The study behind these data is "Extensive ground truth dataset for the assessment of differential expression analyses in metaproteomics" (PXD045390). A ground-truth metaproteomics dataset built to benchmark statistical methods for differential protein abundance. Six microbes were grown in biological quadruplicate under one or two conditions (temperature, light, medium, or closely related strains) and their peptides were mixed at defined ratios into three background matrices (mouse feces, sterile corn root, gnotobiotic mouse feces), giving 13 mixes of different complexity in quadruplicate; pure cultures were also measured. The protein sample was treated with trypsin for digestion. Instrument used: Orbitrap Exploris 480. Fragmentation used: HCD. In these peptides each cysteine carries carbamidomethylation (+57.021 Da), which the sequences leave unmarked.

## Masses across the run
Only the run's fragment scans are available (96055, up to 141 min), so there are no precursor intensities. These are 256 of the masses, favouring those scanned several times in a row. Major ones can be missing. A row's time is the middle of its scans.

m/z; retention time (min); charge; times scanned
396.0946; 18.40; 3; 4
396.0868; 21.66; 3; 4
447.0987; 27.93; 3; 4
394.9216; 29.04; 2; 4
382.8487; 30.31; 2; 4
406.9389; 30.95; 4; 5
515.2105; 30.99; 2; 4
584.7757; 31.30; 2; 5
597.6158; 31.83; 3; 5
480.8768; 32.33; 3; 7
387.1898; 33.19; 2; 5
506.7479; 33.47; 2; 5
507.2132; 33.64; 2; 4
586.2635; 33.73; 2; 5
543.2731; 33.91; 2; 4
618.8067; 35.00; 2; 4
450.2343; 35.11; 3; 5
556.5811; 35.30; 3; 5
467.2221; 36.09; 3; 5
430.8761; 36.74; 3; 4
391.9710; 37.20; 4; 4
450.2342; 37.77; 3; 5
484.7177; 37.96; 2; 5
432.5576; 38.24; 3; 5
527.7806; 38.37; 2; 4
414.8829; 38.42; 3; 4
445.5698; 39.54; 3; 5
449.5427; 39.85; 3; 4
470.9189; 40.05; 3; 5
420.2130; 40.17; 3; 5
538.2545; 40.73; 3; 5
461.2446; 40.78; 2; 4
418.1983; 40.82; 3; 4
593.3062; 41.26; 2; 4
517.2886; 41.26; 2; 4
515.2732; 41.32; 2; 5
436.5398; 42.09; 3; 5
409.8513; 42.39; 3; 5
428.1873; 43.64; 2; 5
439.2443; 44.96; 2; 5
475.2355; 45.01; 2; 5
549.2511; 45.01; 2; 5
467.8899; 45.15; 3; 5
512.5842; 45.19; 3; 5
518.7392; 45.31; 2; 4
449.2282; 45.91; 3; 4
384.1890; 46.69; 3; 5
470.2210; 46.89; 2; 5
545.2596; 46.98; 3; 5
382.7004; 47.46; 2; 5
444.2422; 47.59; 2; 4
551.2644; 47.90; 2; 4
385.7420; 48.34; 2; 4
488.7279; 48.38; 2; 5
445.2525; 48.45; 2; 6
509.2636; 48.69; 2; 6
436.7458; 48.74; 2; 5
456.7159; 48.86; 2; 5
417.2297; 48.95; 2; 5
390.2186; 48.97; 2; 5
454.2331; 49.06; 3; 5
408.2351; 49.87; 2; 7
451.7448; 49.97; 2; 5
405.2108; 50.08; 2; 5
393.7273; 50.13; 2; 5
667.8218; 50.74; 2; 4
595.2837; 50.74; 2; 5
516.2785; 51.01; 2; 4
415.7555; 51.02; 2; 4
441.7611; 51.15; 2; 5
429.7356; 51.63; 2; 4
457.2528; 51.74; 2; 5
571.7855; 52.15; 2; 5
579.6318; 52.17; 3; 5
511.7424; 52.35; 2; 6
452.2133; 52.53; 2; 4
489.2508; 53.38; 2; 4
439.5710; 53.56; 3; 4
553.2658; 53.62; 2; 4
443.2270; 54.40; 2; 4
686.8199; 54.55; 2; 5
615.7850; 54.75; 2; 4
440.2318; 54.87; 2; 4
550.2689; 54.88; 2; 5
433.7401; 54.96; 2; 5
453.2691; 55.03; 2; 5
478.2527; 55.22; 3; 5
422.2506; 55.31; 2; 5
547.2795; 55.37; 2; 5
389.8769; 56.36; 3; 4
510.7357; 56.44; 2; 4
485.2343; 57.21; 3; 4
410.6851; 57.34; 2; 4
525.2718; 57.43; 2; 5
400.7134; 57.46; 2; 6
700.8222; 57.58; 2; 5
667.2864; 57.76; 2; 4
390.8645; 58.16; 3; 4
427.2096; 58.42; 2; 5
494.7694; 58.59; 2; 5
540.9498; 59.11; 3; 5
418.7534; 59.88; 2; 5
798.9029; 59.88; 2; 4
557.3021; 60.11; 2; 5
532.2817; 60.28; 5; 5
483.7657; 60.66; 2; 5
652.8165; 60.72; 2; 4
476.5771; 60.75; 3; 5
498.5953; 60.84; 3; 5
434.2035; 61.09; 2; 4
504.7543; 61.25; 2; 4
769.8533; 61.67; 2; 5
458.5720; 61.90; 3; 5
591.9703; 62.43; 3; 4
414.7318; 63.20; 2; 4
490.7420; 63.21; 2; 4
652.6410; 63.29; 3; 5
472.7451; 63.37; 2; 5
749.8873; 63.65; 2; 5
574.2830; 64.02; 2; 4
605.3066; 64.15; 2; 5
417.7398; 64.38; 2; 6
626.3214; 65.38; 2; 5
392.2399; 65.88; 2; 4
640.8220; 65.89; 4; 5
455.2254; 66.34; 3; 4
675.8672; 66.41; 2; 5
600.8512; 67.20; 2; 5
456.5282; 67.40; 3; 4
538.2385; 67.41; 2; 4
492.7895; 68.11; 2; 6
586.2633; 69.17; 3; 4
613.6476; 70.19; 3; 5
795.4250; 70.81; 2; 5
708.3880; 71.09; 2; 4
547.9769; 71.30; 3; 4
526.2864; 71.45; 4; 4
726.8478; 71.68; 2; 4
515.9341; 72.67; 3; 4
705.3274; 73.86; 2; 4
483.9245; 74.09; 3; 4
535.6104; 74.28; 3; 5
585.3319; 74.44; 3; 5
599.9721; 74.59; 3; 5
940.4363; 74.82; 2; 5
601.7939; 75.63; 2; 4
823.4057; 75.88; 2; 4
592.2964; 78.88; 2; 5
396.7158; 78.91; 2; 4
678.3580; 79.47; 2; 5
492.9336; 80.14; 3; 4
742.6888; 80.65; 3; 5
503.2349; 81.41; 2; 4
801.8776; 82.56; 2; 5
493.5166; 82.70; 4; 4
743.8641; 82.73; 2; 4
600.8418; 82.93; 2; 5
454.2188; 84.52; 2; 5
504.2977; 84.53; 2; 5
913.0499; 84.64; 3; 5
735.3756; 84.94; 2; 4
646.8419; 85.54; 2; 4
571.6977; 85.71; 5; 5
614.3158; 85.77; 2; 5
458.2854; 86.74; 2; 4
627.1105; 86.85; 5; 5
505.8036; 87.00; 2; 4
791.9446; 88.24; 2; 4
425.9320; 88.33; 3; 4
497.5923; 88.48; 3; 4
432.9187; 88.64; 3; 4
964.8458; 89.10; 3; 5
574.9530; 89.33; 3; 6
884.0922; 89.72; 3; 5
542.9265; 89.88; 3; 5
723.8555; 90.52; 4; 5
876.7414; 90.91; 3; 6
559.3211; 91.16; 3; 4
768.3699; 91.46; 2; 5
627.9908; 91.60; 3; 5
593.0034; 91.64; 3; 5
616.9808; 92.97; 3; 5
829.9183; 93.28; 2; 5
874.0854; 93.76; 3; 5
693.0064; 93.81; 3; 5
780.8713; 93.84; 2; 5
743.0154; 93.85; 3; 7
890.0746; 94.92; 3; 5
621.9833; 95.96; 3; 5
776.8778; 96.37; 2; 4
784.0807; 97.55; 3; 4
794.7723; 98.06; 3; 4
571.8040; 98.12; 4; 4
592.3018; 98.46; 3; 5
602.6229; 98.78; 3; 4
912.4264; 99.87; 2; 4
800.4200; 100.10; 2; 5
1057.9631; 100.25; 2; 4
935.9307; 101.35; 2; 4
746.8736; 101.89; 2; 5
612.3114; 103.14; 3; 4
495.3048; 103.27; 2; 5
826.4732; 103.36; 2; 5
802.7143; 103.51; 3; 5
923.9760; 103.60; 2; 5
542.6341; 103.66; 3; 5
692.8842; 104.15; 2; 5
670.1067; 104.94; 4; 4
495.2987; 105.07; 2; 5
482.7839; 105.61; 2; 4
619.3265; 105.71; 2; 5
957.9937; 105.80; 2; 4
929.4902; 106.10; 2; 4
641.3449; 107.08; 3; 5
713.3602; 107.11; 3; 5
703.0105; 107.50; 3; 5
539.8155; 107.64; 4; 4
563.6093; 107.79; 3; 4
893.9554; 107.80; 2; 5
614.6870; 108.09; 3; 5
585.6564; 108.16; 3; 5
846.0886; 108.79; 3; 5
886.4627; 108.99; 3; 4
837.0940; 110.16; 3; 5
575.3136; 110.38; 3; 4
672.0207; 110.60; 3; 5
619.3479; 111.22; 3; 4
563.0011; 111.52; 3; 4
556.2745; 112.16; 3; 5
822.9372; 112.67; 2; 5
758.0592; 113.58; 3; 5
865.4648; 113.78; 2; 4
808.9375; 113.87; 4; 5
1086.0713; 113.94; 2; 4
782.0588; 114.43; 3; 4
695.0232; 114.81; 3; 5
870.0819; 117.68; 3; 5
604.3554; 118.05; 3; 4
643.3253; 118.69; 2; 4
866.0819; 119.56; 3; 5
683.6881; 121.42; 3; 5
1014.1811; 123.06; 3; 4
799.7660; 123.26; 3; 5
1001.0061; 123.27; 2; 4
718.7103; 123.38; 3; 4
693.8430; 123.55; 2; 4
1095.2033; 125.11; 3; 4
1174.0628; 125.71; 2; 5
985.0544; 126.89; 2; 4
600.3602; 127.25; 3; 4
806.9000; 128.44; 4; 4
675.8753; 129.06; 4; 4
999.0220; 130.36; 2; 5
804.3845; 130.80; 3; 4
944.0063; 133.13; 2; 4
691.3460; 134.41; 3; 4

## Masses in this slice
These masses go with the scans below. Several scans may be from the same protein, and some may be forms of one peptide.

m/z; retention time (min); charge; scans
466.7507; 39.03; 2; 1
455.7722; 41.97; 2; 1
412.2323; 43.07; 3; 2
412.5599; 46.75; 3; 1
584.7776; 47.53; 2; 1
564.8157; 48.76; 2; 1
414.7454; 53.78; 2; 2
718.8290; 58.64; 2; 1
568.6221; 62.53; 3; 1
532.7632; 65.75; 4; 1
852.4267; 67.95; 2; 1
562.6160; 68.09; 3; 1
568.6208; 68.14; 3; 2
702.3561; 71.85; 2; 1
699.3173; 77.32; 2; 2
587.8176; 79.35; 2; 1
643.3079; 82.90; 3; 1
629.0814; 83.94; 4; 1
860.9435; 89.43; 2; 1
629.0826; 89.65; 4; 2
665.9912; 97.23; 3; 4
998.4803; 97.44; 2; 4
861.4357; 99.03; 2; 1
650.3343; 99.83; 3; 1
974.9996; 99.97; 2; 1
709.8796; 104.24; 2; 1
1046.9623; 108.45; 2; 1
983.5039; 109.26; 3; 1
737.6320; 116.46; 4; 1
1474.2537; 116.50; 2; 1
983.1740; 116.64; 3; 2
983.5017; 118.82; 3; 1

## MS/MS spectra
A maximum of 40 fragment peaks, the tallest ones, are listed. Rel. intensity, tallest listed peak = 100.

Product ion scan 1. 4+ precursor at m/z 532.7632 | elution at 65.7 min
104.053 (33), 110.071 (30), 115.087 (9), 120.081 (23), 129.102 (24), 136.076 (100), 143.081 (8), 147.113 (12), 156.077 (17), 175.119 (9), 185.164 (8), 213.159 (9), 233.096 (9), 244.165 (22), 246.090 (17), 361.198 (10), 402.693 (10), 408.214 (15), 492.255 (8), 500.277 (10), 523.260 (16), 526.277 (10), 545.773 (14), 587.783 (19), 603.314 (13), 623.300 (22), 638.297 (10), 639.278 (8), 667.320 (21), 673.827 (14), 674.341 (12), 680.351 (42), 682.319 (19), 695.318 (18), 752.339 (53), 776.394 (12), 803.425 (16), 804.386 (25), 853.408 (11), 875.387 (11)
Ion assignments:
ion	m/z
y_1 +R	175.119
y_6	667.320
y_7 +H	804.386
y_7^2	402.693
y_11^2	587.783
y_12^2 +A	623.300
y_13^2 +T	673.827
b_6	682.319
imm. H	110.071
imm. F	120.081
imm. Y	136.076
Rank 1: AKDFGYVTAGDVVHGQYGSR via the M+1 peak (highly likely, 90%)
Source protein: Monocarboxylate transport permease protein (mctP, Q1M7A2, Rhizobium johnstonii)

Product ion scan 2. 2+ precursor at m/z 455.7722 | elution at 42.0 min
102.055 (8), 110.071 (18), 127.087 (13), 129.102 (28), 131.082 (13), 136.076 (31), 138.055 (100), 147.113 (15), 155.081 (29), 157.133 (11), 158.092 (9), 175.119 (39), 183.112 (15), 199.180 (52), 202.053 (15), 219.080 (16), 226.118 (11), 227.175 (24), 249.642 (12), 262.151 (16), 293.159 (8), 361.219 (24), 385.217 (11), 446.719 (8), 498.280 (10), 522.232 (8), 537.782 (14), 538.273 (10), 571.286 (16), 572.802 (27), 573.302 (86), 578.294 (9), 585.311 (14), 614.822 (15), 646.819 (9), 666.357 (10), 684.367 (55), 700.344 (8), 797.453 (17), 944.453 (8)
Ion assignments:
ion	m/z
y_1 +K	147.113
y_3 +HT	385.217
y_5 +AD	571.286
y_6 +L	684.367
y_7 +L	797.453
b_2 +IL	227.175
y_1-H2O	129.102
y_6-H2O	666.357
a_2	199.180
imm. H	110.071
Rank 1: ILLADHTK (almost certain, 99%)
Source protein: DeoR family transcriptional regulator (pRL120199, Q1M4R0, Rhizobium johnstonii)

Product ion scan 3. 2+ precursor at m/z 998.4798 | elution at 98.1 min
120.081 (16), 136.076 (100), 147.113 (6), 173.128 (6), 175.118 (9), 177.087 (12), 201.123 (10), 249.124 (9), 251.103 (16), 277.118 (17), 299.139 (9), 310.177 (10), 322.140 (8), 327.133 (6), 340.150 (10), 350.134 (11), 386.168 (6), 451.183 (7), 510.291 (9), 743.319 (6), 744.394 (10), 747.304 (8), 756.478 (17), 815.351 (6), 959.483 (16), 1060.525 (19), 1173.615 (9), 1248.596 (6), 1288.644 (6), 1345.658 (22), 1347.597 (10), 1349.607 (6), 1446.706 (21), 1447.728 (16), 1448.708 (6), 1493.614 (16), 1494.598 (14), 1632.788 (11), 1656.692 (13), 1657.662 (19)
Ion assignments:
ion	m/z
y_1 +K	147.113
y_2 +Y	310.177
y_4 +SL	510.291
y_6 +SF	744.394
y_8 +SQ	959.483
y_9 +T	1060.525
y_10 +L	1173.615
y_11 +D	1288.644
y_12 +G	1345.658
y_13 +T	1446.706
y_15 +GE	1632.788
b_2 +VT	201.123
a_2	173.128
TYG internal	322.140
YGE internal	350.134
TYGE internal	451.183
imm. F	120.081
imm. Y	136.076
Rank 1: VTYGETGDLTSQSFSLYK (almost certain, 99%)
Source protein: Leu/Ile/Val-binding protein BraC3 (braC3, Q1MDE9, Rhizobium johnstonii)

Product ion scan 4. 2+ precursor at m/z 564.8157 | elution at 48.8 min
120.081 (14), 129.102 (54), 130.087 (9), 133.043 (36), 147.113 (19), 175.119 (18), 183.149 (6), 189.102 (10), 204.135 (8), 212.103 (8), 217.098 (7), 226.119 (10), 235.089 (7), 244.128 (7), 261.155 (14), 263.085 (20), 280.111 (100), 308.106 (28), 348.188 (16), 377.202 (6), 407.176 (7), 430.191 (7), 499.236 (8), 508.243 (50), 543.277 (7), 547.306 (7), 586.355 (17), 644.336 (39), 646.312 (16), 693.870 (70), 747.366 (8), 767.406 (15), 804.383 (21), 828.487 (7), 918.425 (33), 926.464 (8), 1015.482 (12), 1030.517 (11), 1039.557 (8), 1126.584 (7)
Ion assignments:
ion	m/z
y_1 +K	147.113
y_2 +G	204.135
y_6	586.355
y_8 +EI	828.487
b_4	430.191
b_5 +I	543.277
y_1-H2O	129.102
y_1-NH3	130.087
Rank 1: DGKEIPTAIGK (highly likely, 90%)
Source protein: Leu/Ile/Val-binding protein BraC3 (braC3, Q1MDE9, Rhizobium johnstonii)
Probable co-eluting peptide: IPNGTGGLEDR [z=2] - y_1 175.119, y_6 646.312, y_7 747.366, y_8 804.383, y_9 918.425, y_10 1015.482

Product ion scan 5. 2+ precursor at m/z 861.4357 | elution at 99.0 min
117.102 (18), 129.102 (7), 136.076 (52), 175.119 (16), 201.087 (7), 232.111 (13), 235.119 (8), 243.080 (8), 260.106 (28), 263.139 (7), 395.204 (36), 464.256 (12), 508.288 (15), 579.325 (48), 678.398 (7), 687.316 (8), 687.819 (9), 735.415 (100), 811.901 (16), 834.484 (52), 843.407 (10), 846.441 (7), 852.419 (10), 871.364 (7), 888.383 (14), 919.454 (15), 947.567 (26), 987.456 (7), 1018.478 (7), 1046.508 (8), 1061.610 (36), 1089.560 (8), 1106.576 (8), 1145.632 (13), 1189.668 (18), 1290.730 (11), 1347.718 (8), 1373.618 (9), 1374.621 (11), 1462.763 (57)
Ion assignments:
ion	m/z
y_1 +R	175.119
y_3 +GY	395.204
y_4 +I	508.288
y_5 +A	579.325
y_6 +V	678.398
y_7 +G	735.415
y_8 +V	834.484
y_9 +L	947.567
y_10 +N	1061.610
y_11 +Q	1189.668
y_14 +N[+0.9840]GT	1462.763
y_15^2 +C	811.901
b_2 +VC	260.106
b_8	888.383
b_9 +V	987.456
b_8-NH3	871.364
a_2	232.111
imm. Y	136.076
Rank 1: VCN[+0.9840]GTQNLVGVAIGYR (almost certain, 99%)
Source protein: DUF1036 domain-containing protein (RL4061, Q1MBY1, Rhizobium johnstonii)

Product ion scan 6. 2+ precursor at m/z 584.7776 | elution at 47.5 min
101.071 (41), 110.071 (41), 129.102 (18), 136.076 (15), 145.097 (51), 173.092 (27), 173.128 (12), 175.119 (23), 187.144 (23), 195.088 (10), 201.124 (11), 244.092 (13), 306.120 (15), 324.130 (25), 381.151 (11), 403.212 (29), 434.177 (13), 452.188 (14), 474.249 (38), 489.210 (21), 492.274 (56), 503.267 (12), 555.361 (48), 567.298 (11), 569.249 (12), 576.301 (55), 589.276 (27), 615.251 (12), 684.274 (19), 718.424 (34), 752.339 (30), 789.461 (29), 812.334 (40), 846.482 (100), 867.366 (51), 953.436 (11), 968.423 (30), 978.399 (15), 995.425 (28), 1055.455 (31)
Ion assignments:
ion	m/z
y_1 +R	175.119
y_4 +CYA	569.249
y_5 +D	684.274
y_6 +Q	812.334
y_8 +GV	968.423
y_9 +S	1055.455
b_2 +IS	201.124
a_2	173.128
imm. Q	101.071
imm. Y	136.076
Rank 1: ISGVQDCYAR (almost certain, 99%)
Source protein: DUF1036 domain-containing protein (RL4061, Q1MBY1, Rhizobium johnstonii)
Probable co-eluting peptide: EGHGAYPVLAR [z=2] - b_3 324.130, b_4 381.151, b_5 452.188, y_5 555.361, b_6 615.251, y_6 718.424, y_7 789.461, y_8 846.482

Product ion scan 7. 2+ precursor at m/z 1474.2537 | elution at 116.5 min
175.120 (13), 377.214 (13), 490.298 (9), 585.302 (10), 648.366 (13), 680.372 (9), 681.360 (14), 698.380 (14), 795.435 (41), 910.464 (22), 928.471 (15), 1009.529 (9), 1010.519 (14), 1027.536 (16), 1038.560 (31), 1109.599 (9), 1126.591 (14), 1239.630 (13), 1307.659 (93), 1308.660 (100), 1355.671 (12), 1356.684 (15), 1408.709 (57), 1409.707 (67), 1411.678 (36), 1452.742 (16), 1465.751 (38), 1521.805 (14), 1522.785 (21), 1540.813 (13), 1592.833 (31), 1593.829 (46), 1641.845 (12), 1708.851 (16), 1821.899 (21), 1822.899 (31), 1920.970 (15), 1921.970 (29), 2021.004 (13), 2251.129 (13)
Ion assignments:
ion	m/z
y_1 +R	175.120
y_3 +TT	377.214
y_4 +L	490.298
y_6 +SA	648.366
y_7 +F	795.435
y_8 +D	910.464
y_9 +K	1038.560
y_12 +PGD	1307.659
y_13 +T	1408.709
y_14 +I	1521.805
y_15 +A	1592.833
y_17 +ND	1821.899
y_18 +V	1920.970
y_19^2 +V	1010.519
b_7	585.302
b_8 +I	698.380
b_10 +TE	928.471
b_11 +V	1027.536
b_14 +VND	1355.671
b_8-H2O	680.372
b_8-NH3	681.360
b_11-H2O	1009.529
b_12-NH3	1109.599
b_15-NH3	1409.707
b_16-NH3	1522.785
b_21-NH3	2021.004
precursor-NH3^2	1465.751
y_12 iso1	1308.660
b_14 iso1	1356.684
y_15 iso1	1593.829
y_17 iso1	1822.899
y_18 iso1	1921.970
Rank 1: ATLNAGGITEVVNDAITPGDKDFSALTTR (almost certain, 99%)
Source protein: Leu/Ile/Val-binding protein BraC3 (braC3, Q1MDE9, Rhizobium johnstonii)

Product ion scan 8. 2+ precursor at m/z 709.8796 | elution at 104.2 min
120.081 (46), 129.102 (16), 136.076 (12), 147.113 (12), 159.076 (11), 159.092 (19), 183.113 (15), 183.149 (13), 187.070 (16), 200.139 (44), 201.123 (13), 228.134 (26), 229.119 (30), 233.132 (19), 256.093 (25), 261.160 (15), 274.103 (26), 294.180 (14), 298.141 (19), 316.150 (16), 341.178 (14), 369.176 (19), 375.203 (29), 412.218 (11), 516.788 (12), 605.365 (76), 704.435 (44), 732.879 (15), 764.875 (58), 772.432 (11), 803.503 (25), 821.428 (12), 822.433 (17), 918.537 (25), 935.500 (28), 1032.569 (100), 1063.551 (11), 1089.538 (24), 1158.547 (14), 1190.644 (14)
Ion assignments:
ion	m/z
y_1 +K	147.113
y_2 +F	294.180
y_5 +PTL	605.365
y_6 +V	704.435
y_7 +V	803.503
y_8 +D	918.537
y_9 +N	1032.569
y_9^2	516.788
y_11 +SA	1190.644
b_2 +LD	229.119
b_3 +S	316.150
y_1-H2O	129.102
b_3-H2O	298.141
b_4-H2O	369.176
a_2	201.123
SA internal	159.076
DSA-H2O internal	256.093
LF internal	261.160
DSA internal	274.103
imm. F	120.081
Rank 1: LDSANDVVPTLFK (almost certain, 99%)
Source protein: Monocarboxylate transport permease protein (mctP, Q1M7A2, Rhizobium johnstonii)

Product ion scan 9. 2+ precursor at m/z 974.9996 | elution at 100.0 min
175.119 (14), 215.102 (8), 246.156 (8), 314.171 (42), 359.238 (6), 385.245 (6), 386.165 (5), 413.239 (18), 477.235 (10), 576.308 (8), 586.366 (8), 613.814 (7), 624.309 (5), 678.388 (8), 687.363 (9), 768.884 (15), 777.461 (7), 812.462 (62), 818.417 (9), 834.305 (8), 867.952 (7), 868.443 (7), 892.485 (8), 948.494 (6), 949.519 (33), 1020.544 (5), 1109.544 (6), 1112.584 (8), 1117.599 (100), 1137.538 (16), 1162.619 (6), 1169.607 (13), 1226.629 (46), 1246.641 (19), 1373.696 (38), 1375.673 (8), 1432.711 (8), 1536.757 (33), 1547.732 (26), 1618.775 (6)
Ion assignments:
ion	m/z
y_1 +R	175.119
y_2 +A	246.156
y_3 +L	359.238
y_6 +GGL	586.366
y_8 +PE	812.462
y_9 +H	949.519
y_10 +Y	1112.584
y_11 +G	1169.607
y_12 +G	1226.629
y_12^2	613.814
y_13 +F	1373.696
y_14 +Y	1536.757
y_14^2	768.884
y_15^2 +V	818.417
y_16^2 +V	867.952
b_2 +VD	215.102
b_3 +V	314.171
b_4 +V	413.239
b_5 +Y	576.308
b_10	1137.538
a_4	385.245
a_10	1109.544
DVVY internal	477.235
Rank 1: VDVVYFGGYHPEGGLLAR (almost certain, 99%)
Source protein: Leu/Ile/Val-binding protein BraC3 (braC3, Q1MDE9, Rhizobium johnstonii)

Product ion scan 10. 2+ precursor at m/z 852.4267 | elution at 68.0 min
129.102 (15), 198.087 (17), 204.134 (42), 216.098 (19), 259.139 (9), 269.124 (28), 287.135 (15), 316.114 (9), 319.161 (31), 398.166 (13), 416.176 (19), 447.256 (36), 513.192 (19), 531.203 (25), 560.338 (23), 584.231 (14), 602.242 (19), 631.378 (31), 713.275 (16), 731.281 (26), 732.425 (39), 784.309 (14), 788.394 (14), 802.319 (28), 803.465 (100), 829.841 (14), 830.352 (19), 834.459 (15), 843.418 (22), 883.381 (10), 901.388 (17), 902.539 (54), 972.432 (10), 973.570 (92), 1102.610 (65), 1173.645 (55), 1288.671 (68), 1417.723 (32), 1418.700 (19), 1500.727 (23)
Ion assignments:
ion	m/z
y_2 +GK	204.134
y_3 +D	319.161
y_4 +K	447.256
y_5 +L	560.338
y_6 +A	631.378
y_7 +T	732.425
y_8 +A	803.465
y_9 +V	902.539
y_10 +A	973.570
y_11 +E	1102.610
y_12 +A	1173.645
y_13 +D	1288.671
y_14 +E	1417.723
y_16^2 +SA	788.394
b_3 +AGS	216.098
b_4 +A	287.135
b_5 +E	416.176
b_6 +D	531.203
b_7 +A	602.242
b_8 +E	731.281
b_9 +A	802.319
b_10 +V	901.388
b_11 +A	972.432
b_16	1500.727
y_1-H2O	129.102
b_3-H2O	198.087
b_4-H2O	269.124
b_5-H2O	398.166
b_6-H2O	513.192
b_7-H2O	584.231
b_8-H2O	713.275
b_9-H2O	784.309
b_10-H2O	883.381
a_4	259.139
precursor-H2O^2	843.418
AED internal	316.114
Rank 1: AGSAEDAEAVATALKDGK (almost certain, 99%)
Source protein: Leu/Ile/Val-binding protein BraC3 (braC3, Q1MDE9, Rhizobium johnstonii)

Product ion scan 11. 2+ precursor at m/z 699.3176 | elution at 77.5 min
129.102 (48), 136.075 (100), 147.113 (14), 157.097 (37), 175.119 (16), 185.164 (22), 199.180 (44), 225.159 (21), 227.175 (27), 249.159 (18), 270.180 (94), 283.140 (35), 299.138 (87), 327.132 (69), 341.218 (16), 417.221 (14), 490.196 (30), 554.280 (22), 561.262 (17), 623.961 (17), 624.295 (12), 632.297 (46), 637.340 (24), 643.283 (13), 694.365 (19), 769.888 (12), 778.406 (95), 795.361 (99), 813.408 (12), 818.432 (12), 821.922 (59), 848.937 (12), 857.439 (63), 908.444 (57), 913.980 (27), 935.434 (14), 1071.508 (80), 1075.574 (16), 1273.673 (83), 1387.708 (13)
Ion assignments:
ion	m/z
y_1 +R	175.119
y_5	561.262
y_6 +A	632.297
y_7 +Y	795.361
y_8 +L	908.444
y_9 +Y	1071.508
b_2 +YY	327.132
b_3 +Y	490.196
a_2	299.138
imm. Y	136.075
Rank 1: YYYLYAEDAAR (highly likely, 90%)
Source protein: DUF1036 domain-containing protein (RL4061, Q1MBY1, Rhizobium johnstonii)
Probable co-eluting peptide: GVLLASPANPTGTVTDREGLK [z=3] - y_1 147.113, b_2 157.097, b_3 270.180, y_7 818.432, y_10 1075.574, y_12 1273.673, y_13 1387.708

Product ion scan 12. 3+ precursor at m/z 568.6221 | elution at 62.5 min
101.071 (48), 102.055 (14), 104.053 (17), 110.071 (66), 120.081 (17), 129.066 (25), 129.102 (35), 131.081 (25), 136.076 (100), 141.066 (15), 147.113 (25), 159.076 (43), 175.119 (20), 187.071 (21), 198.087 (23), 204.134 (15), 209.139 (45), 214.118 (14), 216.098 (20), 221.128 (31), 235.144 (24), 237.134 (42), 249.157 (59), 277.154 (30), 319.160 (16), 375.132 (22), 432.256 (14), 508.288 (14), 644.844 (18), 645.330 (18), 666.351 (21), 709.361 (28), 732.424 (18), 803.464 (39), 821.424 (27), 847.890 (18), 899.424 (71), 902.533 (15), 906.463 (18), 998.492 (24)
Same neutral mass as scan 10, in a different charge state, but 5 min earlier. Recurring here: that scan's b_3, y_2, y_3, y_7, y_8 and y_9.
Ion assignments:
ion	m/z
y_1 +K	147.113
y_2 +G	204.134
y_3 +D	319.160
y_7	732.424
y_8 +A	803.464
y_9 +V	902.533
y_13^2	644.844
y_14^2 +E	709.361
b_2 +AG	129.066
b_3 +S	216.098
y_1-H2O	129.102
b_3-H2O	198.087
a_2	101.071
imm. E	102.055
Rank 1: AGSAEDAEAVATALKDGK (almost certain, 99%)
Source protein: Leu/Ile/Val-binding protein BraC3 (braC3, Q1MDE9, Rhizobium johnstonii)

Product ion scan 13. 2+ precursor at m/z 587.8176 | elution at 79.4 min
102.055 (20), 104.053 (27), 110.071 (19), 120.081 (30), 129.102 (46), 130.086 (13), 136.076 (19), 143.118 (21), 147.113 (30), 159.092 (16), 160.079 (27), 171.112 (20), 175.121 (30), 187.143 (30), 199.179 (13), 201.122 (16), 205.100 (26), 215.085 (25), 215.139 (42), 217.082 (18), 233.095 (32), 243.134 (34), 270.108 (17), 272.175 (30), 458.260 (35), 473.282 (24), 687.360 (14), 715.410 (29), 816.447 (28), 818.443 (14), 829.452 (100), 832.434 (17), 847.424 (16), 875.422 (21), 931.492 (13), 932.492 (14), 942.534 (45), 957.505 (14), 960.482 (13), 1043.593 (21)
Ion assignments:
ion	m/z
y_1 +R	175.121
y_4 +NAL	473.282
y_6 +EI	715.410
y_7 +N	829.452
y_8 +I	942.534
y_9 +T	1043.593
b_2 +MT	233.095
b_2-H2O	215.085
a_2	205.100
imm. E	102.055
imm. M	104.053
Rank 1: MTINEINALR (almost certain, 99%)
Source protein: DeoR family transcriptional regulator (pRL120199, Q1M4R0, Rhizobium johnstonii)

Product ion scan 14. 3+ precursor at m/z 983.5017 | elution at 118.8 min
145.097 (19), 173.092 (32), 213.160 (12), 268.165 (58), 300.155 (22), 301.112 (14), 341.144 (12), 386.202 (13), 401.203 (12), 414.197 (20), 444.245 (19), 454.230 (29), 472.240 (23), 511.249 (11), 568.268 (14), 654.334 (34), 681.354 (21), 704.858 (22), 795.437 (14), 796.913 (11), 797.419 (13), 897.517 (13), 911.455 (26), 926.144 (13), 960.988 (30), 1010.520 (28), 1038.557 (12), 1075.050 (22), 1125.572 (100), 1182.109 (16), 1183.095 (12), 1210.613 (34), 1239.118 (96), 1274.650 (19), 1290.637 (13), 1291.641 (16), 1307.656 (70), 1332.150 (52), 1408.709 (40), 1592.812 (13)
Relative to scan 7, this peptide measures about 0.99 Da heavier. The peaks in common include scan 7's y_7, y_9, y_12, y_13 and y_19^2.
Ion assignments:
ion	m/z
y_7	795.437
y_9 +KD	1038.557
y_11 +GD	1210.613
y_12 +P	1307.656
y_12^2	654.334
y_13 +T	1408.709
y_13^2	704.858
y_15^2 +AI	796.913
y_17^2 +ND	911.455
y_18^2 +V	960.988
y_19^2 +V	1010.520
y_20^2 +E	1075.050
y_21^2 +T	1125.572
y_22^2 +I	1182.109
y_24^2 +GG	1239.118
y_25^2 +A	1274.650
y_26^2 +N[+0.9840]	1332.150
y_27^3 +L	926.144
b_2 +AT	173.092
b_4 +LN[+0.9840]	401.203
b_5 +A	472.240
y_12-NH3	1290.637
b_3-H2O	268.165
b_5-H2O	454.230
b_6-H2O	511.249
b_7-H2O	568.268
b_8-H2O	681.354
a_2	145.097
a_5	444.245
LN[+0.9840]A internal	300.155
NDA internal	301.112
NDAI internal	414.197
y_15^2 iso1	797.419
y_12-NH3 iso1	1291.641
Rank 1: ATLN[+0.9840]AGGITEVVNDAITPGDKDFSALTTR (almost certain, 99%)
Source protein: Leu/Ile/Val-binding protein BraC3 (braC3, Q1MDE9, Rhizobium johnstonii)

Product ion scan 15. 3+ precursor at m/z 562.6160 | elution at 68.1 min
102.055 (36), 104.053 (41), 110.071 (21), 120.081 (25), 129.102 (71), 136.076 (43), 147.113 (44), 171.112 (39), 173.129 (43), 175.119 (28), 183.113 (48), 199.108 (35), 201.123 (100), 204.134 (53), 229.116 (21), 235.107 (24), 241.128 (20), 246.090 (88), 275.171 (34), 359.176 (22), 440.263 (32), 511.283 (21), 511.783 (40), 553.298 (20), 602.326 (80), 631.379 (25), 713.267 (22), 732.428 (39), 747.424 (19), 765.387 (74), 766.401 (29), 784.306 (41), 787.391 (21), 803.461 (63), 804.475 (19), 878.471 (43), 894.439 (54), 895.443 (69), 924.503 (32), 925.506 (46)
Ion assignments:
ion	m/z
y_1 +K	147.113
y_2 +G	204.134
y_6	631.379
y_7 +T	732.428
y_8 +A	803.461
b_8	713.267
b_9 +A	784.306
y_1-H2O	129.102
imm. E	102.055
Rank 1: AGSAED[-18.0106]AEAVATALKDGK (less likely, 15%) or AGS[-18.0106]AEDAEAVATALKDGK (less likely, 10%) or AGSAE[-18.0106]DAEAVATALKDGK (less likely, 5%) or AGSAEDAE[-18.0106]AVATALKDGK (less likely, 5%)
The peaks do not settle the modification site.
Source protein: Leu/Ile/Val-binding protein BraC3 (braC3, Q1MDE9, Rhizobium johnstonii), if the peptide is right

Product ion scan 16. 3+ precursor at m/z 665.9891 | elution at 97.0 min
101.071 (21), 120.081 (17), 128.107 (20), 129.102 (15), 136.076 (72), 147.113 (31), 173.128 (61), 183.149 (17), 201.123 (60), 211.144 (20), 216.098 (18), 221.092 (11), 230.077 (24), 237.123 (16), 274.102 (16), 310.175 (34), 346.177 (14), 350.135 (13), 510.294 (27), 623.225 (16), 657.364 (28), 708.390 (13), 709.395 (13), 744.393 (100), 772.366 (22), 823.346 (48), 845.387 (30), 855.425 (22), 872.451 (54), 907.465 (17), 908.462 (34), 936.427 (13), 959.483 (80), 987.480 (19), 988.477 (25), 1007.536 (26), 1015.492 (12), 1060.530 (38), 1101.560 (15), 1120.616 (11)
The same neutral mass as scan 3, in a different charge state. The peaks in common include scan 3's b_2, y_1, y_2, y_4, y_6, y_8 and y_9.
Ion assignments:
ion	m/z
y_1 +K	147.113
y_2 +Y	310.175
y_4 +SL	510.294
y_5 +F	657.364
y_6 +S	744.393
y_7 +Q	872.451
y_8 +S	959.483
y_9 +T	1060.530
b_2 +VT	201.123
b_8	823.346
b_9 +L	936.427
y_1-H2O	129.102
y_7-NH3	855.425
b_3-H2O	346.177
a_2	173.128
SQ internal	216.098
YG internal	221.092
TGD internal	274.102
YGE internal	350.135
imm. Q	101.071
imm. F	120.081
imm. Y	136.076
Rank 1: VTYGETGDLTSQSFSLYK (almost certain, 99%)
Source protein: Leu/Ile/Val-binding protein BraC3 (braC3, Q1MDE9, Rhizobium johnstonii)

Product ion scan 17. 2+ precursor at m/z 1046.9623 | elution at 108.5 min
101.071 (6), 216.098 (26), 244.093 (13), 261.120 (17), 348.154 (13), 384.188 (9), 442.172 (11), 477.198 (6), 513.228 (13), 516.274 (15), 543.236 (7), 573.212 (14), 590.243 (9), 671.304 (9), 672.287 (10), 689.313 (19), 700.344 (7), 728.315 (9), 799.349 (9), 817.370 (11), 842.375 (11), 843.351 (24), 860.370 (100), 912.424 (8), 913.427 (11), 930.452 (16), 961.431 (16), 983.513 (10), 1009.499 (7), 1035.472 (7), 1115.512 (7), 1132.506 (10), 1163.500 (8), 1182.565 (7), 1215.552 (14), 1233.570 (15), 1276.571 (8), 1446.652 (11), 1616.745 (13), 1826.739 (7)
Ion assignments:
ion	m/z
y_2 +QN	261.120
y_3 +S	348.154
y_4 +E	477.198
y_8	860.370
y_9 +T	961.431
y_11 +SD	1163.500
y_12 +L	1276.571
b_5	590.243
b_6 +V	689.313
b_7 +Q	817.370
b_8 +L	930.452
b_10 +SD	1132.506
b_11 +T	1233.570
b_15	1616.745
y_2-NH3	244.093
y_8-H2O	842.375
y_8-NH3	843.351
b_4-NH3	442.172
b_5-NH3	573.212
b_6-H2O	671.304
b_6-NH3	672.287
b_7-H2O	799.349
b_8-NH3	913.427
b_11-H2O	1215.552
a_1	101.071
SQ internal	216.098
PGTQ internal	384.188
Rank 1: QGSWMVQLSDTPGTQESQN (almost certain, 99%)
Source protein: DUF1036 domain-containing protein (RL4061, Q1MBY1, Rhizobium johnstonii)

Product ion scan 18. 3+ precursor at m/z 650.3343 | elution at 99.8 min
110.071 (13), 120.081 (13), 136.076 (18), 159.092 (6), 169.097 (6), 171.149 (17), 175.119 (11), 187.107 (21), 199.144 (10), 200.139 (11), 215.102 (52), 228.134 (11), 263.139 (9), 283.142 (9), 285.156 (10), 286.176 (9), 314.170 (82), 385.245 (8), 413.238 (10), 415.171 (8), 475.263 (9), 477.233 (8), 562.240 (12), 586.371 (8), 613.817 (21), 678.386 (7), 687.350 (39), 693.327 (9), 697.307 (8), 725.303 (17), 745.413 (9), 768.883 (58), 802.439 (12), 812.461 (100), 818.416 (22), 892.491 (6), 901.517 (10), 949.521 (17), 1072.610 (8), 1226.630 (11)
Same neutral mass as scan 9, at another charge and at about the same time. Recurring here: scan 9's y_1, y_6, y_8, y_9, y_12, y_12^2, y_14^2 and y_15^2.
Ion assignments:
ion	m/z
y_1 +R	175.119
y_6	586.371
y_8 +PE	812.461
y_9 +H	949.521
y_9^2	475.263
y_12 +GGY	1226.630
y_12^2	613.817
y_13^2 +F	687.350
y_14^2 +Y	768.883
y_15^2 +V	818.416
b_2 +VD	215.102
b_3 +V	314.170
b_4 +V	413.238
a_2	187.107
a_3	286.176
a_4	385.245
VV-CO internal	171.149
VV internal	199.144
GGL internal	228.134
VY internal	263.139
GGYH internal	415.171
DVVY internal	477.233
imm. H	110.071
imm. F	120.081
imm. Y	136.076
Rank 1: VDVVYFGGYHPEGGLLAR (almost certain, 99%)
Source protein: Leu/Ile/Val-binding protein BraC3 (braC3, Q1MDE9, Rhizobium johnstonii)

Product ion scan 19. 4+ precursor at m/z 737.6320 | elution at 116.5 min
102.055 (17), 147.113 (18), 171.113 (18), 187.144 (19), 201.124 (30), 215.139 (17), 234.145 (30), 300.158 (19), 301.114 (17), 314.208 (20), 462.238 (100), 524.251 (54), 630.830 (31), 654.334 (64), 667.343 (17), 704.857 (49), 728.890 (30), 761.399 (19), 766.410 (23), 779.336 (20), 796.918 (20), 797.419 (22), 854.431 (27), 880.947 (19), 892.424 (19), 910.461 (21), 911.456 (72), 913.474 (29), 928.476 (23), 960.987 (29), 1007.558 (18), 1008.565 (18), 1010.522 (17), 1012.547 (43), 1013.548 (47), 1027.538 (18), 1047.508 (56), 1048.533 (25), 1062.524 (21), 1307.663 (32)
Same neutral mass as scan 7, at another charge and at about the same time. Recurring here: scan 7's b_10, b_11, y_8, y_12 and y_19^2.
Ion assignments:
ion	m/z
y_8	910.461
y_12	1307.663
y_12^2	654.334
y_13^2 +T	704.857
y_14^2 +I	761.399
y_15^2 +A	796.918
y_16^2 +D	854.431
y_17^2 +N	911.456
y_18^2 +V	960.987
y_19^2 +V	1010.522
b_10	928.476
b_11 +V	1027.538
DAI internal	300.158
NDA internal	301.114
imm. E	102.055
y_15^2 iso1	797.419
Rank 1: ATLNAGGITEVVNDAITPGDKDFSALTTR (highly likely, 90%)
Source protein: Leu/Ile/Val-binding protein BraC3 (braC3, Q1MDE9, Rhizobium johnstonii)

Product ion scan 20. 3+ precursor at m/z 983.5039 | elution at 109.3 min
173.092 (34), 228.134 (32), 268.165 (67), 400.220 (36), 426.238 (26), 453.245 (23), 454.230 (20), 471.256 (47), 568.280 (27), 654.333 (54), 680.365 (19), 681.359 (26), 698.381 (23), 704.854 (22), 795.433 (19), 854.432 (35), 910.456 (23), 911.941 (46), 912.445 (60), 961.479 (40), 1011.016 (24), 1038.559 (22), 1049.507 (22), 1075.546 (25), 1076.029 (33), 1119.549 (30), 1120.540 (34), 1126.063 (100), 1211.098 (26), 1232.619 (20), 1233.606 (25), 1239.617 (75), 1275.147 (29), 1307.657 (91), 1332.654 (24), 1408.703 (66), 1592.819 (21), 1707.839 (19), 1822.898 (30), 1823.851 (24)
Same precursor as scan 14, but 10 min earlier. A modification may sit on another residue here, which would move the fragments between the two sites. The peaks in common include that scan's b_2, y_7, y_9, y_12, y_12^2, y_13 and y_13^2.
Ion assignments:
ion	m/z
y_7	795.433
y_8 +D	910.456
y_9 +K	1038.559
y_12 +PGD	1307.657
y_12^2	654.333
y_13 +T	1408.703
y_13^2	704.854
y_15 +AI	1592.819
y_16 +D	1707.839
y_16^2	854.432
y_17 +N[+0.9840]	1822.898
y_17^2	911.941
y_18^2 +V	961.479
y_19^2 +V	1011.016
y_20^2 +E	1075.546
y_21^2 +T	1126.063
y_23^2 +GI	1211.098
y_24^2 +G	1239.617
y_25^2 +A	1275.147
b_2 +AT	173.092
b_4 +LN	400.220
b_5 +A	471.256
b_8 +GGI	698.381
b_3-H2O	268.165
b_5-H2O	453.245
b_5-NH3	454.230
b_7-NH3	568.280
b_8-H2O	680.365
b_8-NH3	681.359
LN internal	228.134
y_17^2 iso1	912.445
Rank 1: ATLNAGGITEVVN[+0.9840]DAITPGDKDFSALTTR (almost certain, 99%)
Source protein: Leu/Ile/Val-binding protein BraC3 (braC3, Q1MDE9, Rhizobium johnstonii)

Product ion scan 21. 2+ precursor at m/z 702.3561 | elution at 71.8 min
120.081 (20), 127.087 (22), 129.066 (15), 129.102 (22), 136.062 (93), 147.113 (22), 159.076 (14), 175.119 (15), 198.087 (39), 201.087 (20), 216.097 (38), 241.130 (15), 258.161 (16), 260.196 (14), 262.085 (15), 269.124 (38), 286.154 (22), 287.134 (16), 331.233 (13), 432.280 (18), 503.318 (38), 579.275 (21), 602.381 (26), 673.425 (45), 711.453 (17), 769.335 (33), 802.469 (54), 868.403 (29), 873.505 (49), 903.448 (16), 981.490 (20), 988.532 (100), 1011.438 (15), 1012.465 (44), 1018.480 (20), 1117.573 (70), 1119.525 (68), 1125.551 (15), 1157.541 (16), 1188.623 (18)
Against scan 10, this peptide measures about 300.14 Da lighter. Recurring here: that scan's b_3 and b_4. Moved by the same mass: that scan's y_4 to 147.113 (y_1 here), y_5 to 260.196 (y_2 here), y_6 to 331.233 (y_3 here), y_7 to 432.280 (y_4 here), y_8 to 503.318 (y_5 here).
Ion assignments:
ion	m/z
y_1 +K	147.113
y_2 +L	260.196
y_3 +A	331.233
y_4 +T	432.280
y_5 +A	503.318
y_6 +V	602.381
y_7 +A	673.425
y_8 +E	802.469
y_9 +A	873.505
y_10 +D	988.532
y_11 +E	1117.573
y_12 +A	1188.623
b_2 +AG	129.066
b_3 +S	216.097
b_4 +A	287.134
y_1-H2O	129.102
b_3-H2O	198.087
b_4-H2O	269.124
SA internal	159.076
AE internal	201.087
Rank 1: AGSAEDAEAVATALK (almost certain, 99%)
Source protein: Leu/Ile/Val-binding protein BraC3 (braC3, Q1MDE9, Rhizobium johnstonii)

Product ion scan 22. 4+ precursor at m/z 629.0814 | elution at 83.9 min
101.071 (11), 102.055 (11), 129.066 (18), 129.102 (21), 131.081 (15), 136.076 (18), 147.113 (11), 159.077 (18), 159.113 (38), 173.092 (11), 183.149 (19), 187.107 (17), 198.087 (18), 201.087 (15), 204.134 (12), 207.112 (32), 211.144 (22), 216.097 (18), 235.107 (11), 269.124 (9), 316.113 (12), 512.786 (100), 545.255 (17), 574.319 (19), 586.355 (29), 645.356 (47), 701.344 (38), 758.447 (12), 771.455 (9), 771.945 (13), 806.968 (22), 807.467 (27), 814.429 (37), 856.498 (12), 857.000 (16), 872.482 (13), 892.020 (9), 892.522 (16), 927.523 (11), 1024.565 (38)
Compared with scan 12, the neutral mass is about 809.45 Da heavier. The peaks in common include scan 12's b_2, b_3, y_1 and y_2.
Ion assignments:
ion	m/z
y_1 +K	147.113
y_2 +G	204.134
y_3^2 +I	159.113
y_6 +PTA	586.355
y_16^2	806.968
y_17^2 +V	856.498
y_18^2 +A	892.020
b_2 +AG	129.066
b_3 +S	216.097
y_1-H2O	129.102
y_2-NH3	187.107
b_3-H2O	198.087
b_4-H2O	269.124
a_2	101.071
AED internal	316.113
imm. E	102.055
y_16^2 iso1	807.467
y_17^2 iso1	857.000
y_18^2 iso1	892.522
Rank 1: AGSAEDAEAVATALKDGKEIPTAIGK (highly likely, 90%)
Source protein: Leu/Ile/Val-binding protein BraC3 (braC3, Q1MDE9, Rhizobium johnstonii)
Probable co-eluting peptide: AYPLLGVGPDEK [z=2] - b_2 235.107, y_5 545.255, y_7 701.344, y_8 814.429, y_10 1024.565

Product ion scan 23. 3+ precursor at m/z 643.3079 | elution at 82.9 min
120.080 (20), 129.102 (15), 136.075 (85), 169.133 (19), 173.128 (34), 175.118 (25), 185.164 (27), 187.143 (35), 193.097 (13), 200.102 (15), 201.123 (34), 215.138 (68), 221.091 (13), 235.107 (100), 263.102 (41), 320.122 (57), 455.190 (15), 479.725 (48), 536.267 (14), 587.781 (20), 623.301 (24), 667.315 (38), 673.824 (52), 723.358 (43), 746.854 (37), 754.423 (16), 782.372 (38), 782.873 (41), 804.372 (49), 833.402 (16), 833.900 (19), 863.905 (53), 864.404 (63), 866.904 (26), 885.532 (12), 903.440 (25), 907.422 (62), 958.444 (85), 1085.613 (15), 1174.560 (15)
Ion assignments:
ion	m/z
y_1 +R	175.118
y_6	667.315
y_7 +H	804.372
y_8 +V	903.440
y_11 +GDV	1174.560
y_11^2	587.781
y_12^2 +A	623.301
y_13^2 +T	673.824
y_14^2 +V	723.358
y_16^2 +GY	833.402
b_2 +DF	263.102
b_3 +G	320.122
a_2	235.107
VT-CO internal	173.128
GY-CO internal	193.097
VT internal	201.123
GY internal	221.091
imm. F	120.080
imm. Y	136.075
y_16^2 iso1	833.900
Rank 1: DFGYVTAGDVVHGQYGSR (highly likely, 90%)
Source protein: Monocarboxylate transport permease protein (mctP, Q1M7A2, Rhizobium johnstonii)

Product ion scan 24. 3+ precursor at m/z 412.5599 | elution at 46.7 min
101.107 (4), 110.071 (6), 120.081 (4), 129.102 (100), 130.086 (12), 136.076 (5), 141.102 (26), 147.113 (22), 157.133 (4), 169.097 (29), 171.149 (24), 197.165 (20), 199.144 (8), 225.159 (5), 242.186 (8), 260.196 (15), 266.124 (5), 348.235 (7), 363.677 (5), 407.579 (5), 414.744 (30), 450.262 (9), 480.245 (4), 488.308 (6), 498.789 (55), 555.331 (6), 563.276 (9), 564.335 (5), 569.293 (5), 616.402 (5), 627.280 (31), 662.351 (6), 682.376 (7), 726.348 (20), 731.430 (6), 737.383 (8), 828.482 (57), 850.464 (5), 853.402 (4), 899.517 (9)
Ion assignments:
ion	m/z
y_1 +K	147.113
y_2 +L	260.196
y_4 +LD	488.308
y_1-H2O	129.102
y_1-NH3	130.086
y_2-H2O	242.186
imm. K	101.107
imm. F	120.081
Rank 1: EIKDNFLDLK via the M+1 peak (more likely than not, 75%)

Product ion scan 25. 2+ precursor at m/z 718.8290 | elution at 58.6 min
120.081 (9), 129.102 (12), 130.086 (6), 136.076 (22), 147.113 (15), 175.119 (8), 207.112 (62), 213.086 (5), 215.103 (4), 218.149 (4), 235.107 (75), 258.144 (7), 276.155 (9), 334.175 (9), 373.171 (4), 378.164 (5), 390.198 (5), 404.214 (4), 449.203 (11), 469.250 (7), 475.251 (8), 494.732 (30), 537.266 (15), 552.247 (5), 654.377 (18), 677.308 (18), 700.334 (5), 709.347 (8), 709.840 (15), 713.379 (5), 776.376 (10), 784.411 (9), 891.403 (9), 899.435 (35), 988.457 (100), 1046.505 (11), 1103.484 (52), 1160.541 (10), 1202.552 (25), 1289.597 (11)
Ion assignments:
ion	m/z
y_1 +K	147.113
y_2 +A	218.149
y_4 +GE	404.214
y_5 +A	475.251
y_7 +SD	677.308
y_8 +V	776.376
y_9 +D	891.403
y_10 +P	988.457
y_10^2	494.732
y_11 +D	1103.484
y_11^2	552.247
y_12 +V	1202.552
b_2 +AY	235.107
b_3 +V	334.175
b_4 +D	449.203
y_1-H2O	129.102
y_1-NH3	130.086
a_2	207.112
DP internal	213.086
VD internal	215.103
VSDA internal	373.171
YVD internal	378.164
imm. Y	136.076
Rank 1: AYVDPDVSDAGEAK (almost certain, 99%)
Source protein: Monocarboxylate transport permease protein (mctP, Q1M7A2, Rhizobium johnstonii)
Probable co-eluting peptide: RPNTPFADFNEK [z=2] - y_2 276.155, y_3 390.198, b_4 469.250, y_4 537.266, b_7 784.411, b_8 899.435, b_9 1046.505, b_10 1160.541, b_11 1289.597

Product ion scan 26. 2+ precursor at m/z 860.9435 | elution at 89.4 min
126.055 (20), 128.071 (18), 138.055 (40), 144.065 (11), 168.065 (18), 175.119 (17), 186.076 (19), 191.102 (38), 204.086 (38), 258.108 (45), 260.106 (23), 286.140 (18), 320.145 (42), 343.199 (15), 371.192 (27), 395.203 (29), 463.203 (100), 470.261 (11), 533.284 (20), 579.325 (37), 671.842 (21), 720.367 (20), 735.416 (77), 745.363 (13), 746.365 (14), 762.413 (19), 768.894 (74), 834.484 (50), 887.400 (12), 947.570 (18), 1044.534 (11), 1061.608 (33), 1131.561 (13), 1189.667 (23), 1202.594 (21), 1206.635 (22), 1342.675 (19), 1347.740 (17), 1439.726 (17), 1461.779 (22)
Relative to scan 5, the neutral mass is about 0.98 Da lighter. The peaks in common include scan 5's y_1, y_3, y_5, y_7, y_8, y_9, y_10 and y_11. Shifted by that mass: scan 5's b_8 to 887.400, y_14 to 1461.779.
Ion assignments:
ion	m/z
y_1 +R	175.119
y_3 +GY	395.203
y_5 +AI	579.325
y_7 +GV	735.416
y_8 +V	834.484
y_9 +L	947.570
y_10 +N	1061.608
y_11 +Q	1189.667
y_13 +GT	1347.740
y_14 +N	1461.779
b_2 +VC	260.106
b_8	887.400
Rank 1: VCNGTQNLVGVAIGYR (almost certain, 99%)
Source protein: DUF1036 domain-containing protein (RL4061, Q1MBY1, Rhizobium johnstonii)

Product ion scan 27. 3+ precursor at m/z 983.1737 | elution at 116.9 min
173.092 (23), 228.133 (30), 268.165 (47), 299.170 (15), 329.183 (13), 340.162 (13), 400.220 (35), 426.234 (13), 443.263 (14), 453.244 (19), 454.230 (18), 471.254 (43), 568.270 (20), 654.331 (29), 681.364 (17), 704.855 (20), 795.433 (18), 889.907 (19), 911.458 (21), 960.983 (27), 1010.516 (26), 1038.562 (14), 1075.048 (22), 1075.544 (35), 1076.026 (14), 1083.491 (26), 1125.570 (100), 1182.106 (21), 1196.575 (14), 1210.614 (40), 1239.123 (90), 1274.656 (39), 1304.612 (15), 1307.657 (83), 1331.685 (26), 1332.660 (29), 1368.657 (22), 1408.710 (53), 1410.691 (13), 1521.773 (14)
The same neutral mass as scan 19, at another charge and at about the same time. Shared peaks include scan 19's y_12, y_12^2, y_13^2, y_17^2, y_18^2 and y_19^2.
Ion assignments:
ion	m/z
y_7	795.433
y_9 +KD	1038.562
y_11 +GD	1210.614
y_12 +P	1307.657
y_12^2	654.331
y_13 +T	1408.710
y_13^2	704.855
y_14 +I	1521.773
y_17^2 +NDA	911.458
y_18^2 +V	960.983
y_19^2 +V	1010.516
y_20^2 +E	1075.048
y_21^2 +T	1125.570
y_22^2 +I	1182.106
y_24^2 +GG	1239.123
y_25^2 +A	1274.656
y_26^2 +N	1331.685
b_2 +AT	173.092
b_4 +LN	400.220
b_5 +A	471.254
b_3-H2O	268.165
b_5-H2O	453.244
b_5-NH3	454.230
b_7-NH3	568.270
b_8-NH3	681.364
a_5	443.263
LN internal	228.133
LNA internal	299.170
TLN internal	329.183
y_20^2 iso1	1075.544
Rank 1: ATLNAGGITEVVNDAITPGDKDFSALTTR (almost certain, 99%)
Source protein: Leu/Ile/Val-binding protein BraC3 (braC3, Q1MDE9, Rhizobium johnstonii)

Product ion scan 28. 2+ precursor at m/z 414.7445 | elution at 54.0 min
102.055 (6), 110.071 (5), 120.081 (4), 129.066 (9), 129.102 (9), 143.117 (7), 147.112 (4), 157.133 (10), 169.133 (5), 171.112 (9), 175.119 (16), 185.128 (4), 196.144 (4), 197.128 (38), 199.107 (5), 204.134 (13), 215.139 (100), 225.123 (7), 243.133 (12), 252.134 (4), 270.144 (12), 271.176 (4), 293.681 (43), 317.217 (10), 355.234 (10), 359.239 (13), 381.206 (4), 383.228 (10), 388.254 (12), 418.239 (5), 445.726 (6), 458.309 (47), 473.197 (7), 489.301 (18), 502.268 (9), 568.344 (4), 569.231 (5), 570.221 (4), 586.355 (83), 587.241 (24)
Against scan 4, this peptide measures about 300.14 Da lighter. The peaks in common include that scan's y_1, y_2 and y_6. Moved by the same mass: scan 4's b_5 to 243.133 (b_2 here).
Ion assignments:
ion	m/z
y_1 +K	147.112
y_2 +G	204.134
y_3 +I	317.217
y_4 +A	388.254
y_5 +T	489.301
y_6 +P	586.355
y_6^2	293.681
b_2 +EI	243.133
y_1-H2O	129.102
y_6-H2O	568.344
b_2-H2O	225.123
a_1	102.055
a_2	215.139
IG-CO internal	143.117
AI-CO internal	157.133
IG internal	171.112
AI internal	185.128
PT internal	199.107
PTA-H2O internal	252.134
PTA internal	270.144
IPTA internal	383.228
Rank 1: EIPTAIGK (almost certain, 98%)
Source protein: Leu/Ile/Val-binding protein BraC3 (braC3, Q1MDE9, Rhizobium johnstonii)
Probable co-eluting peptide: DNDKNPVVALR [z=3] - y_1 175.119, y_3 359.239, y_4 458.309, b_4 473.197, b_5 587.241

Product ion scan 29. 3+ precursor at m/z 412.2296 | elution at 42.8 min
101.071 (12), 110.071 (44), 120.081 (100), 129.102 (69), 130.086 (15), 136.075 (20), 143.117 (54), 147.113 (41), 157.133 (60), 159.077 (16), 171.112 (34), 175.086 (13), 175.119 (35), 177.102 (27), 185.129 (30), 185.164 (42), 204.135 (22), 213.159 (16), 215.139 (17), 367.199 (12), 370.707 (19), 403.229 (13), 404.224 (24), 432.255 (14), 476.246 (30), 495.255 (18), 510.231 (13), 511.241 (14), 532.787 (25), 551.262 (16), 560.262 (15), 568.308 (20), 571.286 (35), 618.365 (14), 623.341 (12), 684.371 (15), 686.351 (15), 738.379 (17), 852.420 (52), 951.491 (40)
Ion assignments:
ion	m/z
y_1 +K	147.113
y_2 +G	204.135
y_3 +Y	367.199
y_5 +GA	495.255
y_6 +K	623.341
y_7 +D	738.379
y_8 +N	852.420
y_9 +V	951.491
y_9^2	476.246
y_10^2 +I	532.787
y_11^2 +A	568.308
b_2 +VA	171.112
y_1-H2O	129.102
y_1-NH3	130.086
a_2	143.117
imm. Y	136.075
Rank 1: VAIVNDKGAYGK (almost certain, 99%)
Source protein: Leu/Ile/Val-binding protein BraC3 (braC3, Q1MDE9, Rhizobium johnstonii)

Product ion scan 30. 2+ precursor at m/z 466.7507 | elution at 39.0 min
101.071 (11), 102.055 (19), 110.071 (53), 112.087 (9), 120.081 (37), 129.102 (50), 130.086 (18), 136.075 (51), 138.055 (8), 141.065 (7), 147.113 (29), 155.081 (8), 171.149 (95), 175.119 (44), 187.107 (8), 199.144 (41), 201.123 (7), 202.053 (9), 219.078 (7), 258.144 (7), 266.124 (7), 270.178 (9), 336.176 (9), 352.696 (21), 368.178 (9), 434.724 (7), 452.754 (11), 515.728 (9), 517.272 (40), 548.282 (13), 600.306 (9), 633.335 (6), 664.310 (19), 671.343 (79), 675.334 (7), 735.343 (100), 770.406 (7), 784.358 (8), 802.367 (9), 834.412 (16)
Ion assignments: nothing assigned
Rank 1: unknown

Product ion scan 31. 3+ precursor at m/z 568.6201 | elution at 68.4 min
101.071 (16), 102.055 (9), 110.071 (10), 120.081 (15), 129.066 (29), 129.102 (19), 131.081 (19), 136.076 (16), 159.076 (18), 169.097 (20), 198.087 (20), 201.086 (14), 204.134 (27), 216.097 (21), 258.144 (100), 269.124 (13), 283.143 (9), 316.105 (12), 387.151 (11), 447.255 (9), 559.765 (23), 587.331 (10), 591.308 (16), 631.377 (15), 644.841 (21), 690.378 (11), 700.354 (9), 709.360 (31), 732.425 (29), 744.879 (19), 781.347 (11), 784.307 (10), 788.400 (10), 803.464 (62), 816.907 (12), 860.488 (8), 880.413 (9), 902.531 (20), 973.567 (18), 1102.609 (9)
Same neutral mass as scan 10, in a different charge state and at about the same time. Shared peaks include that scan's y_4, y_6, y_7, y_8, y_9, y_10, y_11 and y_16^2.
Ion assignments:
ion	m/z
y_2 +GK	204.134
y_4 +KD	447.255
y_6 +AL	631.377
y_7 +T	732.425
y_8 +A	803.464
y_9 +V	902.531
y_10 +A	973.567
y_11 +E	1102.609
y_12^2 +A	587.331
y_13^2 +D	644.841
y_14^2 +E	709.360
y_15^2 +A	744.879
y_16^2 +S	788.400
y_17^2 +G	816.907
b_2 +AG	129.066
b_3 +S	216.097
y_1-H2O	129.102
y_14-H2O^2	700.354
b_3-H2O	198.087
b_4-H2O	269.124
b_9-H2O	784.307
a_2	101.071
SA-CO internal	131.081
SA internal	159.076
AE internal	201.086
AEDA internal	387.151
imm. E	102.055
Rank 1: AGSAEDAEAVATALKDGK (almost certain, 99%)
Source protein: Leu/Ile/Val-binding protein BraC3 (braC3, Q1MDE9, Rhizobium johnstonii)

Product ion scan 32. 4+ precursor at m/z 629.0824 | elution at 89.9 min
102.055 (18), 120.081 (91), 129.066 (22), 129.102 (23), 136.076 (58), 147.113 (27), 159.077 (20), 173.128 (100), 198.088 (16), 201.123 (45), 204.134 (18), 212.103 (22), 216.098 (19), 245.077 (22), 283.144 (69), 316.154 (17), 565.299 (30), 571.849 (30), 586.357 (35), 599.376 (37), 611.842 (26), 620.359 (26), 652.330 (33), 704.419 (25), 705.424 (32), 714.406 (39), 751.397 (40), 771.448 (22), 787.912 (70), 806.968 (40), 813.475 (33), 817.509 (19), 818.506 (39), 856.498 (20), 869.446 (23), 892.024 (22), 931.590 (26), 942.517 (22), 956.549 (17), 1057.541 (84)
The same precursor as scan 22, but 6 min later. The peaks in common include that scan's b_2, b_3, y_1, y_2, y_6, y_16^2, y_17^2 and y_18^2.
Ion assignments:
ion	m/z
y_1 +K	147.113
y_2 +G	204.134
y_6	586.357
y_15^2	771.448
y_16^2 +A	806.968
y_17^2 +V	856.498
y_18^2 +A	892.024
y_19^2 +E	956.549
b_2 +AG	129.066
b_3 +S	216.098
y_1-H2O	129.102
b_3-H2O	198.088
imm. E	102.055
Rank 1: AGSAEDAEAVATALKDGKEIPTAIGK (highly likely, 90%)
Source protein: Leu/Ile/Val-binding protein BraC3 (braC3, Q1MDE9, Rhizobium johnstonii)

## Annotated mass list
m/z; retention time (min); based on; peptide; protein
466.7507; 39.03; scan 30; unknown; -
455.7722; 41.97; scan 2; ILLADHTK; DeoR family transcriptional regulator (Q1M4R0)
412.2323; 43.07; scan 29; VAIVNDKGAYGK; braC3
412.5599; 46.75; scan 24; EIKDNFLDLK via the M+1 peak (uncertain); -
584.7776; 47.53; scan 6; ISGVQDCYAR; DUF1036 domain-containing protein (Q1MBY1)
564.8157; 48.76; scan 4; DGKEIPTAIGK; braC3
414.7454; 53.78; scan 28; EIPTAIGK; braC3
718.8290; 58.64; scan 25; AYVDPDVSDAGEAK; mctP
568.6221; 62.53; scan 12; AGSAEDAEAVATALKDGK; braC3
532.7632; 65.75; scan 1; AKDFGYVTAGDVVHGQYGSR via the M+1 peak; mctP
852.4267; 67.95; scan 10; AGSAEDAEAVATALKDGK; braC3
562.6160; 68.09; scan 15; AGSAED[-18.0106]AEAVATALKDGK (only a guess); braC3, if the peptide is right
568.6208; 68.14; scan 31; AGSAEDAEAVATALKDGK; braC3
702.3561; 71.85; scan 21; AGSAEDAEAVATALK; braC3
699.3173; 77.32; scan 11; YYYLYAEDAAR; DUF1036 domain-containing protein (Q1MBY1)
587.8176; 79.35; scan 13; MTINEINALR; DeoR family transcriptional regulator (Q1M4R0)
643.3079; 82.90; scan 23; DFGYVTAGDVVHGQYGSR; mctP
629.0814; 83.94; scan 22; AGSAEDAEAVATALKDGKEIPTAIGK; braC3
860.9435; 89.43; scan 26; VCNGTQNLVGVAIGYR; DUF1036 domain-containing protein (Q1MBY1)
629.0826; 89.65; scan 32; AGSAEDAEAVATALKDGKEIPTAIGK; braC3
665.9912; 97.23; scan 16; VTYGETGDLTSQSFSLYK; braC3
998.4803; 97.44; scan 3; VTYGETGDLTSQSFSLYK; braC3
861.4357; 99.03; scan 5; VCN[+0.9840]GTQNLVGVAIGYR; DUF1036 domain-containing protein (Q1MBY1)
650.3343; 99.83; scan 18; VDVVYFGGYHPEGGLLAR; braC3
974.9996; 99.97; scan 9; VDVVYFGGYHPEGGLLAR; braC3
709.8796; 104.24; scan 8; LDSANDVVPTLFK; mctP
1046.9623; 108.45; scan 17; QGSWMVQLSDTPGTQESQN; DUF1036 domain-containing protein (Q1MBY1)
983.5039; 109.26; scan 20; ATLNAGGITEVVN[+0.9840]DAITPGDKDFSALTTR; braC3
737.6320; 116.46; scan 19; ATLNAGGITEVVNDAITPGDKDFSALTTR; braC3
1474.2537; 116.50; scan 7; ATLNAGGITEVVNDAITPGDKDFSALTTR; braC3
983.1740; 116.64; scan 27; ATLNAGGITEVVNDAITPGDKDFSALTTR; braC3
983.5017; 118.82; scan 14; ATLN[+0.9840]AGGITEVVNDAITPGDKDFSALTTR; braC3

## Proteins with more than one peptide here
- Scans 1, 8, 23 and 25: 4 peptides of Monocarboxylate transport permease protein (mctP, Q1M7A2, Rhizobium johnstonii). These scans cover residues 107-126, 304-316 and 357-370 of its 491 residues.
- Scans 2 and 13: 2 peptides of DeoR family transcriptional regulator (pRL120199, Q1M4R0, Rhizobium johnstonii). These scans cover residues 177-186 and 224-231 of its 280 residues.
- Scans 3, 4, 7, 9, 10, 12, 14, 16, 18, 19, 20, 21, 22, 27, 28, 29, 31 and 32: 9 peptides of Leu/Ile/Val-binding protein BraC3 (braC3, Q1MDE9, Rhizobium johnstonii). These scans cover residues 162-173, 181-209, 215-232 and 314-357 of its 367 residues. Scan 15 may belong here too.
- Scans 5, 6, 11, 17 and 26: 4 peptides of DUF1036 domain-containing protein (RL4061, Q1MBY1, Rhizobium johnstonii). These scans cover residues 45-60, 90-100, 119-128 and 143-161 of its 161 residues.